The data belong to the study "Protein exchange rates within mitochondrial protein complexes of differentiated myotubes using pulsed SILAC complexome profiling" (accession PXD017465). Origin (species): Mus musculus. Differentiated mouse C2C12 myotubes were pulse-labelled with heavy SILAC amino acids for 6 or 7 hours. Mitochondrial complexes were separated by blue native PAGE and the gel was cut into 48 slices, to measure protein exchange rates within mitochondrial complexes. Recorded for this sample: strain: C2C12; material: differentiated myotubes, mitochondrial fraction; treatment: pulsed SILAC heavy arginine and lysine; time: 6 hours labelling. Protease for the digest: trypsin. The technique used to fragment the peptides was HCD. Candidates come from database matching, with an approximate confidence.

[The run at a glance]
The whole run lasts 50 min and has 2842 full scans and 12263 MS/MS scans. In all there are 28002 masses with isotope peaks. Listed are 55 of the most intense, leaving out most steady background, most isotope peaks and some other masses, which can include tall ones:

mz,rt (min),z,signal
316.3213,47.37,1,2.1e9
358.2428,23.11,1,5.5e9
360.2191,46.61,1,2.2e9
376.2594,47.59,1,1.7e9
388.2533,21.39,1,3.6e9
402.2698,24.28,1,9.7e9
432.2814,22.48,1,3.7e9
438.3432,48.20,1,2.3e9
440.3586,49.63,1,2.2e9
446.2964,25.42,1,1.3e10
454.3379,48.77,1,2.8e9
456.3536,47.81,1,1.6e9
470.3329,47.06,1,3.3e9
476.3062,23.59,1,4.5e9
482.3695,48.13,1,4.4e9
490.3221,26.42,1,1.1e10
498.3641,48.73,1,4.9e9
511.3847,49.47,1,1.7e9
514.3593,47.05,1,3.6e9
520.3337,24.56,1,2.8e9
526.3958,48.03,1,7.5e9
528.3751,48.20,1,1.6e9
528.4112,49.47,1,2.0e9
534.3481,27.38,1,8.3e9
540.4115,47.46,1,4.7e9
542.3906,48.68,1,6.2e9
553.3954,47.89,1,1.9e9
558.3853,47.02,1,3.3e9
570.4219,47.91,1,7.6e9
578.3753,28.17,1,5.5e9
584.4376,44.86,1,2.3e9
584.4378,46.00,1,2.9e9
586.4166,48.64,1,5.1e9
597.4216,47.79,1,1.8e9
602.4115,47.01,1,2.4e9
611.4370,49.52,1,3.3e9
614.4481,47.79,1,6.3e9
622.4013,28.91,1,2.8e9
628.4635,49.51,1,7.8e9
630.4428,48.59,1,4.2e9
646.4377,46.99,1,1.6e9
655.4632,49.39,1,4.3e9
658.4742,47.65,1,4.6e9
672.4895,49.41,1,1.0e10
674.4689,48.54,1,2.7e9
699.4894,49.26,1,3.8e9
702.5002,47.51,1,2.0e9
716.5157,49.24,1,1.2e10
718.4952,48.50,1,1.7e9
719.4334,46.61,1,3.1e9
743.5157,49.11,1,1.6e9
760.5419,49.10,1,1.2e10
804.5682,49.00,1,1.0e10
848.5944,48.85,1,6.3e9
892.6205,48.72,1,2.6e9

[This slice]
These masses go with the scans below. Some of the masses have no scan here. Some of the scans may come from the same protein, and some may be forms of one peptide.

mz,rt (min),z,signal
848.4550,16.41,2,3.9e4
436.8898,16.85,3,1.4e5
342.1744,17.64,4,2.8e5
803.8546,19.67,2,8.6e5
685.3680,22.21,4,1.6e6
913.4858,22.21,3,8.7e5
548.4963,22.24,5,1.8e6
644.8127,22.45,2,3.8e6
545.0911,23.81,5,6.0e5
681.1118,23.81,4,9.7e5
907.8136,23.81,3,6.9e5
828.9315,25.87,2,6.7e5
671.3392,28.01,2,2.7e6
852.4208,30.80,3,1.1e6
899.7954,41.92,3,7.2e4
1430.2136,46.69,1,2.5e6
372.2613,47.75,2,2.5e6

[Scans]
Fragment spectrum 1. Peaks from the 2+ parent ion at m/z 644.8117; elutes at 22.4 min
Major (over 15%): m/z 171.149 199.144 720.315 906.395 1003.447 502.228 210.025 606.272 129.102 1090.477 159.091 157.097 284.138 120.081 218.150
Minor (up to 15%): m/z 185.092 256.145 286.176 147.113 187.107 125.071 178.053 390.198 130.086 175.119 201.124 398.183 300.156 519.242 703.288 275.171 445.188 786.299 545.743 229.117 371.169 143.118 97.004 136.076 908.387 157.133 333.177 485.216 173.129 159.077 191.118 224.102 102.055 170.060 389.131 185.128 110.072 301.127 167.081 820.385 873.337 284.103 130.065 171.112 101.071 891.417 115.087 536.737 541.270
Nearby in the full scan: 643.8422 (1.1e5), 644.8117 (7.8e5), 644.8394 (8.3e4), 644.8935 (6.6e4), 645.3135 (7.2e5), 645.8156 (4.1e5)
Peak annotations: 147.113 = y1, 218.150 = y2, 390.198 = y3, 519.242 = y4, 606.272 = y5, 720.315 = y6, 906.395 = y7, 1003.447 = y8, 502.228 = y8^2, 1090.477 = y9, 545.743 = y9^2, 199.144 = b2, 286.176 = b3, 129.102 = y1-18, 130.086 = y1-17, 201.124 = y2-17, 703.288 = y6-17, 445.188 = y7-17^2, 536.737 = y9-18^2, 171.149 = a2, 157.097 = internal SP-28, 167.081 = internal SP-18, 185.092 = internal SP, 187.107 = internal VS, 256.145 = internal PW-28, 284.138 = internal PW, 301.127 = internal WN, 371.169 = internal SPW, 389.131 = internal SED[Carbamidomethyl], 398.183 = internal PWN, 485.216 = internal SPWN, 102.055 = Imm-E, 159.091 = Imm-W
Match: VVSPWNSED[Carbamidomethyl]AK
Confidence in the match: 0.45
Could also be: VVSPWNSE[Carbamidomethyl]DAK (confidence 0.30)
Localization is not certain.
From: Pyruvate dehydrogenase E1 component subunit beta, mitochondrial (Pdhb, Q9D051), if the peptide is right

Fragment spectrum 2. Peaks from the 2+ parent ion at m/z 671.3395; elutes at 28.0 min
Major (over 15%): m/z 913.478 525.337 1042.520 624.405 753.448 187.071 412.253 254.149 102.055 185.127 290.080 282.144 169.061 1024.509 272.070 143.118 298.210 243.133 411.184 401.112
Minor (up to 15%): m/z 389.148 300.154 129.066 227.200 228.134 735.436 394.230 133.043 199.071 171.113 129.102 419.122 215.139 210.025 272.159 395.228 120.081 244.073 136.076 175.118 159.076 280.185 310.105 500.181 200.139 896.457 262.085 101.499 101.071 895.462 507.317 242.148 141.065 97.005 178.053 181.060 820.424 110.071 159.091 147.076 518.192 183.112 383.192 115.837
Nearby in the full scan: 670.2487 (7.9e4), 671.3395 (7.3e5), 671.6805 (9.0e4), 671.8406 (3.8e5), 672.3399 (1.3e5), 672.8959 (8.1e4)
Peak annotations: 185.127 = y1, 298.210 = y2, 412.253 = y3, 525.337 = y4, 624.405 = y5, 753.448 = y6, 913.478 = y7, 1042.520 = y8, 187.071 = b2, 300.154 = b3, 395.228 = y3-17, 735.436 = y6-18, 895.462 = y7-18, 896.457 = y7-17, 1024.509 = y8-18, 169.061 = b2-18, 282.144 = b3-18, 411.184 = b4-18, 102.055 = a1, 159.076 = a2, 272.159 = a3, 143.118 = internal GI-28, 171.113 = internal GI, 200.139 = internal IN-28, 215.139 = internal IE-28, 228.134 = internal IN, 243.133 = internal IE, 262.085 = internal EC[Carbamidomethyl]-28, 272.070 = internal EC[Carbamidomethyl]-18, 290.080 = internal EC[Carbamidomethyl], 389.148 = internal C[Carbamidomethyl]EV, 401.112 = internal EC[Carbamidomethyl]E-18, 419.122 = internal EC[Carbamidomethyl]E, 518.192 = internal EC[Carbamidomethyl]EV, 133.043 = Imm-C(cam)
Match: EGIEC[Carbamidomethyl]EVINLR[Label:13C(6)15N(4)]
Confidence in the match: 0.99
Could also be: none found
From: Pyruvate dehydrogenase E1 component subunit beta, mitochondrial (Pdhb, Q9D051)

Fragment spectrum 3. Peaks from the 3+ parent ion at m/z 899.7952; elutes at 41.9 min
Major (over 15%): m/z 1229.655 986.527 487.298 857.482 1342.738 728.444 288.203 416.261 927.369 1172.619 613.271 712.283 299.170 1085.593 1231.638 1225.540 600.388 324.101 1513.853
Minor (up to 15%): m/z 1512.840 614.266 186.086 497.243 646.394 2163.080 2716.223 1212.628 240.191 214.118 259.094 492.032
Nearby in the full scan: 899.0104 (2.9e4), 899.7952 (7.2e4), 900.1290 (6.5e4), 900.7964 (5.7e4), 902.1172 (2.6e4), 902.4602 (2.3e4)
Peak annotations: 288.203 = y2, 416.261 = y3, 487.298 = y4, 600.388 = y5, 728.444 = y6, 857.482 = y7, 986.527 = y8, 1085.593 = y9, 1172.619 = y10, 324.101 = b2, 186.086 = internal QG, 259.094 = internal EE, 299.170 = internal IQG
Match: YC[Carbamidomethyl]MQLSQIQGLISSVEEQLAQLR isolated at M+3
Confidence in the match: 0.90
Could also be: none found
From: Keratin, type I cytoskeletal 16 (Krt16, Q9Z2K1) (or a close relative), a common contaminant

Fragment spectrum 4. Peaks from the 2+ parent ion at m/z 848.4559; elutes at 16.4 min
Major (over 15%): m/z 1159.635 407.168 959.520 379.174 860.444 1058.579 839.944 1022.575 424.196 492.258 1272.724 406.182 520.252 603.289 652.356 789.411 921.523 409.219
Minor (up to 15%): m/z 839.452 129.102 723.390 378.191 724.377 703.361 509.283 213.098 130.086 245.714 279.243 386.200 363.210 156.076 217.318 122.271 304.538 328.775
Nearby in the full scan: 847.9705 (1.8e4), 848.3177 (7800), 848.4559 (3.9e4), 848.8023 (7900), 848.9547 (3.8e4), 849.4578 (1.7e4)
Peak annotations: 156.076 = y1, 213.098 = y2, 409.219 = y4, 652.356 = y6, 789.411 = y7, 860.444 = y8, 959.520 = y9, 1058.579 = y10, 1159.635 = y11, 1272.724 = y12, 424.196 = b4, 406.182 = b4-18, 407.168 = b4-17, 520.252 = b5-17, 839.452 = precursor-18^2, 839.944 = precursor-17^2
Match: QGTHITVVAHSRPVGH
Confidence in the match: 0.99
Could also be: none found
From: Pyruvate dehydrogenase E1 component subunit beta, mitochondrial (Pdhb, Q9D051)

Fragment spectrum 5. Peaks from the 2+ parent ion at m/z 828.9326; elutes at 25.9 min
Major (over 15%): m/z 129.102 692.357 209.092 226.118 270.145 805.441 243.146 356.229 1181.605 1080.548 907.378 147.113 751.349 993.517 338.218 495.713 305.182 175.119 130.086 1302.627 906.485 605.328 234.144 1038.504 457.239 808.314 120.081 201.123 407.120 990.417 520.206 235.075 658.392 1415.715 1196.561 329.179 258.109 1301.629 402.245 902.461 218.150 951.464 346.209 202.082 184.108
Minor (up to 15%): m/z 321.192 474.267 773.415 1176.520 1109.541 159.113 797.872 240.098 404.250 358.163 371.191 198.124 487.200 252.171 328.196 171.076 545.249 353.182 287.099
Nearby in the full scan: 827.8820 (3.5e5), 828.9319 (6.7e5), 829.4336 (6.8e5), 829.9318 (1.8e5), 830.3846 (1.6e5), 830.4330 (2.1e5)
Peak annotations: 147.113 = y1, 218.150 = y2, 346.209 = y3, 474.267 = y4, 658.392 = y6, 773.415 = y7, 902.461 = y8, 1301.629 = y11, 243.146 = b2, 356.229 = b3, 129.102 = y1-18, 130.086 = y1-17, 201.123 = y2-17, 328.196 = y3-18, 329.179 = y3-17, 457.239 = y4-17, 226.118 = b2-17, 338.218 = b3-18, 358.163 = internal LED, 1302.627 = y11 iso1
Match: NKLND[Carbamidomethyl]LEDALQQAK
Confidence in the match: 0.70
Could also be: none found
From: Keratin, type II cytoskeletal 1 (KRT1, P04264, Homo sapiens) (or a close relative), a common contaminant, if the peptide is right

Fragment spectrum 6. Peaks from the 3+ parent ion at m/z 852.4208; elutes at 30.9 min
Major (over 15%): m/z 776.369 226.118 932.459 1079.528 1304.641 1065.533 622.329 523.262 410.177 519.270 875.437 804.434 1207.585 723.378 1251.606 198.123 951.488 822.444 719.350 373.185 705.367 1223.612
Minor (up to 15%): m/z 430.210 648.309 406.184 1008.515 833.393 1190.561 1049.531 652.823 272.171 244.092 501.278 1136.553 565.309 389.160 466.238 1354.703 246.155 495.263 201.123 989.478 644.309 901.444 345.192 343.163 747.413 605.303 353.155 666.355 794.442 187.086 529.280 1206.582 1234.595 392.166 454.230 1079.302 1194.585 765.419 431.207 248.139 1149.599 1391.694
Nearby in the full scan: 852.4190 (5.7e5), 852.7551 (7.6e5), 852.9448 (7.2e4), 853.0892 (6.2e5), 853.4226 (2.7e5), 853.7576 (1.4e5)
Peak annotations: 246.155 = y2, 406.184 = y3, 519.270 = y4, 648.309 = y5, 719.350 = y6, 776.369 = y7, 875.437 = y8, 932.459 = y9, 1079.528 = y10, 1207.585 = y11, 1304.641 = y12, 652.823 = y12^2, 410.177 = b3, 523.262 = b4, 622.329 = b5, 723.378 = b6, 822.444 = b7, 951.488 = b8, 1008.515 = b9, 1065.533 = b10, 1251.606 = b11, 389.160 = y3-17, 1190.561 = y11-17, 644.309 = y12-17^2, 392.166 = b3-18, 605.303 = b5-17, 705.367 = b6-18, 804.434 = b7-18, 495.263 = a4, 1223.612 = a11, 198.123 = internal PQ-28, 201.123 = internal VT, 226.118 = internal PQ, 244.092 = internal EGG, 343.163 = internal VEGG, 373.185 = internal PQF, 430.210 = internal PQFG
Match: [Carbamidomethyl]-TNHLVTVEGGWPQFGVGAEIC[Carbamidomethyl]AR
Confidence in the match: 0.45
Could also be: TNH[Carbamidomethyl]LVTVEGGWPQFGVGAEIC[Carbamidomethyl]AR (confidence 0.30)
Localization is not certain.
From: Pyruvate dehydrogenase E1 component subunit beta, mitochondrial (Pdhb, Q9D051), if the peptide is right

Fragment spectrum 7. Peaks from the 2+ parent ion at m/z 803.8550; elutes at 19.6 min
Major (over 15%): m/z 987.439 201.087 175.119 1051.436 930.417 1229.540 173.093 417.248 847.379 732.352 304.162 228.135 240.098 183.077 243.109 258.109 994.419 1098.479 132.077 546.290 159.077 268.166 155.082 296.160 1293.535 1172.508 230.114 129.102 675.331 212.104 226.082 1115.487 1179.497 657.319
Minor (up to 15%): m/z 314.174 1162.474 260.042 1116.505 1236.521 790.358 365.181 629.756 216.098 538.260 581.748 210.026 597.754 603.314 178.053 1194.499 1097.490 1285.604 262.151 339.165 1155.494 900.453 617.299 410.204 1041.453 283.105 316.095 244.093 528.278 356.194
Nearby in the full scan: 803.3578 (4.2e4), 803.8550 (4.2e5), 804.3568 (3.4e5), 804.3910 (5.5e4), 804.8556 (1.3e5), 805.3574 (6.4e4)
Peak annotations: 175.119 = y1, 304.162 = y2, 417.248 = y3, 546.290 = y4, 675.331 = y5, 847.379 = y6, 994.419 = y7, 1051.436 = y8, 1179.497 = y9, 1293.535 = y10, 201.087 = b2, 314.174 = b3, 528.278 = y4-18, 657.319 = y5-18, 930.417 = y7-64, 987.439 = y8-64, 1162.474 = y9-17, 1229.540 = y10-64, 183.077 = b2-18, 296.160 = b3-18, 410.204 = b4-18, 538.260 = b5-18, 173.093 = a2, 228.135 = internal IN, 243.109 = internal NQ, 356.194 = internal INQ
Match: EAINQGM[Oxidation]D[Carbamidomethyl]EELER
Confidence in the match: 0.55
Could also be: EAINQGM[Oxidation]DE[Carbamidomethyl]ELER (confidence 0.20)
Localization is not certain.
From: Pyruvate dehydrogenase E1 component subunit beta, mitochondrial (Pdhb, Q9D051), if the peptide is right

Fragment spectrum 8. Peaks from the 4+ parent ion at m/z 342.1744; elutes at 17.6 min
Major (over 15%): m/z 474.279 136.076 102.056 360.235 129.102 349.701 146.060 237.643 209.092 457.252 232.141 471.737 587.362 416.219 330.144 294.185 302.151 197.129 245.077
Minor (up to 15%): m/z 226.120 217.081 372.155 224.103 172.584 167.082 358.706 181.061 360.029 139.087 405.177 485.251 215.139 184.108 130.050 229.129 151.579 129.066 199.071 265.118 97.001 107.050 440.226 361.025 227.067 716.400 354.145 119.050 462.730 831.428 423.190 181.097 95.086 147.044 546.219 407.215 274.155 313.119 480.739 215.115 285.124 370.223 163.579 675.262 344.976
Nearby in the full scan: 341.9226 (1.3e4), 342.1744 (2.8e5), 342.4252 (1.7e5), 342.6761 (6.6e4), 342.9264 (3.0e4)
Peak annotations: none made
Match: unidentified

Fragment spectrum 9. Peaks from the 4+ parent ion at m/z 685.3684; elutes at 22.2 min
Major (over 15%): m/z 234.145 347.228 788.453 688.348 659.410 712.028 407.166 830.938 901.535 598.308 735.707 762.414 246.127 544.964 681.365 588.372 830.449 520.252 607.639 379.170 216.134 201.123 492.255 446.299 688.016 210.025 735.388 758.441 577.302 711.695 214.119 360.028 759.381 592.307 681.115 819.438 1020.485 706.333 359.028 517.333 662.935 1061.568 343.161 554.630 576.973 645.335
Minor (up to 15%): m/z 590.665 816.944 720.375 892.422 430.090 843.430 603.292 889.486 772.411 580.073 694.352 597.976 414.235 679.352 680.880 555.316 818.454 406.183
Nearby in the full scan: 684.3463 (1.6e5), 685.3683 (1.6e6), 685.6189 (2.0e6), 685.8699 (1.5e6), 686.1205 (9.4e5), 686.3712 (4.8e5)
Peak annotations: 234.145 = y2, 347.228 = y3, 446.299 = y4, 517.333 = y5, 588.372 = y6, 659.410 = y7, 788.453 = y8, 901.535 = y9, 1061.568 = y10, 216.134 = y2-18, 406.183 = b4-18, 407.166 = b4-17, 520.252 = b5-17, 720.375 = b7-17, 818.454 = b8-18, 819.438 = b8-17, 889.486 = b9-18, 762.414 = b15-17^2, 830.449 = b16-18^2, 830.938 = b16-17^2, 681.115 = precursor-17^4, 201.123 = internal TV, 214.119 = internal AAA, 343.161 = internal EAAA, 681.365 = precursor-17^4 iso1
Match: QGTHITVVAHSRPVGHC[Carbamidomethyl]LEAAAVLSK
Confidence in the match: 0.90
Could also be: none found
From: Pyruvate dehydrogenase E1 component subunit beta, mitochondrial (Pdhb, Q9D051)

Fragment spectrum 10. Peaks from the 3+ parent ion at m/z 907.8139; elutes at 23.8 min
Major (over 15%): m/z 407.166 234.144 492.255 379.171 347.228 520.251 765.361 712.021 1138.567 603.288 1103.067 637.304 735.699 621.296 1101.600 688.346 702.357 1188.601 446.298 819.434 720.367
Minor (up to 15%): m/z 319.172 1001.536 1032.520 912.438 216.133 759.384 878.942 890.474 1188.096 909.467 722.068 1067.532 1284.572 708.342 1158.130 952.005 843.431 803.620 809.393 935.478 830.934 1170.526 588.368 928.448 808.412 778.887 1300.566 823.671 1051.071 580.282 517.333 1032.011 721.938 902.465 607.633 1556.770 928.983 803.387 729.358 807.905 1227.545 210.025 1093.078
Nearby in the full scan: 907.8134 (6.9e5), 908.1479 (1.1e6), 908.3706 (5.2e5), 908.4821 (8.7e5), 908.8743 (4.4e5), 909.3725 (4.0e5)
Compared with scan 9, the neutral mass is about 17.02 Da lighter. Recurring here: that scan's y2, y3, y4, y5 and y6.
Peak annotations: 234.144 = y2, 347.228 = y3, 446.298 = y4, 517.333 = y5, 588.368 = y6, 952.005 = y18^2, 1001.536 = y19^2, 1051.071 = y20^2, 1101.600 = y21^2, 1158.130 = y22^2, 407.166 = b4, 520.251 = b5, 621.296 = b6, 720.367 = b7, 819.434 = b8, 890.474 = b9, 830.934 = b16^2, 1032.011 = b19^2, 1067.532 = b20^2, 1138.567 = b22^2, 1188.096 = b23^2, 216.133 = y2-18, 1093.078 = y21-17^2, 603.288 = b6-18, 702.357 = b7-18, 379.171 = a4, 492.255 = a5, 1032.520 = b19^2 iso1, 1188.601 = b23^2 iso1
Match: [Gln->pyro-Glu]-QGTHITVVAHSRPVGHC[Carbamidomethyl]LEAAAVLSK
Confidence in the match: 0.99
Could also be: none found
From: Pyruvate dehydrogenase E1 component subunit beta, mitochondrial (Pdhb, Q9D051)

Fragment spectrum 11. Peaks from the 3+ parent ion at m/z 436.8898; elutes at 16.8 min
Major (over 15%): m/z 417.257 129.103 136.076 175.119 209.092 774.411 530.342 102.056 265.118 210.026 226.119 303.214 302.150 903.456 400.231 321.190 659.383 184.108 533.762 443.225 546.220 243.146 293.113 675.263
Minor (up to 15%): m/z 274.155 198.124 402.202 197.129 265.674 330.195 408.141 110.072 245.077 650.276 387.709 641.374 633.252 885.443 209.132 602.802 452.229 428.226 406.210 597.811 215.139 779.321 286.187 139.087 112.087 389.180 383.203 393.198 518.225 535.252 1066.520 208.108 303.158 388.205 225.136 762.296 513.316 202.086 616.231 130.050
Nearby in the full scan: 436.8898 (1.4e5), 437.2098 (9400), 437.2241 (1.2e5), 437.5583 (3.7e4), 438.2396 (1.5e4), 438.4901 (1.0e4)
Peak annotations: 175.119 = y1, 303.214 = y2, 417.257 = y3, 209.132 = y3^2, 530.342 = y4, 265.674 = y4^2, 659.383 = y5, 330.195 = y5^2, 774.411 = y6, 387.709 = y6^2, 903.456 = y7, 452.229 = y7^2, 1066.520 = y8, 533.762 = y8^2, 597.811 = y9^2, 243.146 = b2, 406.210 = b3, 535.252 = b4, 650.276 = b5, 779.321 = b6, 286.187 = y2-17, 400.231 = y3-17, 513.316 = y4-17, 641.374 = y5-18, 321.190 = y5-18^2, 885.443 = y7-18, 443.225 = y7-18^2, 225.136 = b2-18, 226.119 = b2-17, 389.180 = b3-17, 518.225 = b4-17, 633.252 = b5-17, 762.296 = b6-17, 245.077 = internal ED, 265.118 = internal YE-28, 293.113 = internal YE, 408.141 = internal YED, 102.056 = Imm-E, 112.087 = Imm-R-17, 136.076 = Imm-Y
Match: NKYEDEINKR
Confidence in the match: 0.99
Could also be: none found
From: Keratin, type II cytoskeletal 1 (KRT1, P04264, Homo sapiens) (or a close relative), a common contaminant

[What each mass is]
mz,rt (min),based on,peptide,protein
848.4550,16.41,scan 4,QGTHITVVAHSRPVGH,Pdhb
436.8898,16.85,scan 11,NKYEDEINKR,"KRT1 of Homo sapiens (or a close relative), a contaminant"
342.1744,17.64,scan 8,unassigned,-
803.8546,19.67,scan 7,EAINQGM[Oxidation]D[Carbamidomethyl]EELER (uncertain),"Pdhb, if the peptide is right"
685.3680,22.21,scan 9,QGTHITVVAHSRPVGHC[Carbamidomethyl]LEAAAVLSK,Pdhb
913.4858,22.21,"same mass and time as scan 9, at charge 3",QGTHITVVAHSRPVGHC[Carbamidomethyl]LEAAAVLSK,Pdhb
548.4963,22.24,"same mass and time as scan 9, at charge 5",QGTHITVVAHSRPVGHC[Carbamidomethyl]LEAAAVLSK,Pdhb
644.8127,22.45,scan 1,VVSPWNSED[Carbamidomethyl]AK (only a guess),"Pdhb, if the peptide is right"
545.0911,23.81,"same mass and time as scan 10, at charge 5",[Gln->pyro-Glu]-QGTHITVVAHSRPVGHC[Carbamidomethyl]LEAAAVLSK,Pdhb
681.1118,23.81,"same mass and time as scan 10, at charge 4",[Gln->pyro-Glu]-QGTHITVVAHSRPVGHC[Carbamidomethyl]LEAAAVLSK,Pdhb
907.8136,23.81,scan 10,[Gln->pyro-Glu]-QGTHITVVAHSRPVGHC[Carbamidomethyl]LEAAAVLSK,Pdhb
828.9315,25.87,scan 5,NKLND[Carbamidomethyl]LEDALQQAK (uncertain),"KRT1 of Homo sapiens (or a close relative), a contaminant, if the peptide is right"
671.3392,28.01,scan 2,EGIEC[Carbamidomethyl]EVINLR[Label:13C(6)15N(4)],Pdhb
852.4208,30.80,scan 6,[Carbamidomethyl]-TNHLVTVEGGWPQFGVGAEIC[Carbamidomethyl]AR (only a guess),"Pdhb, if the peptide is right"
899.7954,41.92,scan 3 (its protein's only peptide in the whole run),YC[Carbamidomethyl]MQLSQIQGLISSVEEQLAQLR isolated at M+3,"Krt16 (or a close relative), a contaminant (rests on one peptide)"
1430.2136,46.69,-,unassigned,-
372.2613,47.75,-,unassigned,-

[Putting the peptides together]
- Scans 2, 4, 9 and 10: 3 peptides of Pyruvate dehydrogenase E1 component subunit beta, mitochondrial (Pdhb, Q9D051). These scans cover residues 233-269 of its 359 residues. Scans 1, 6 and 7 may belong here too.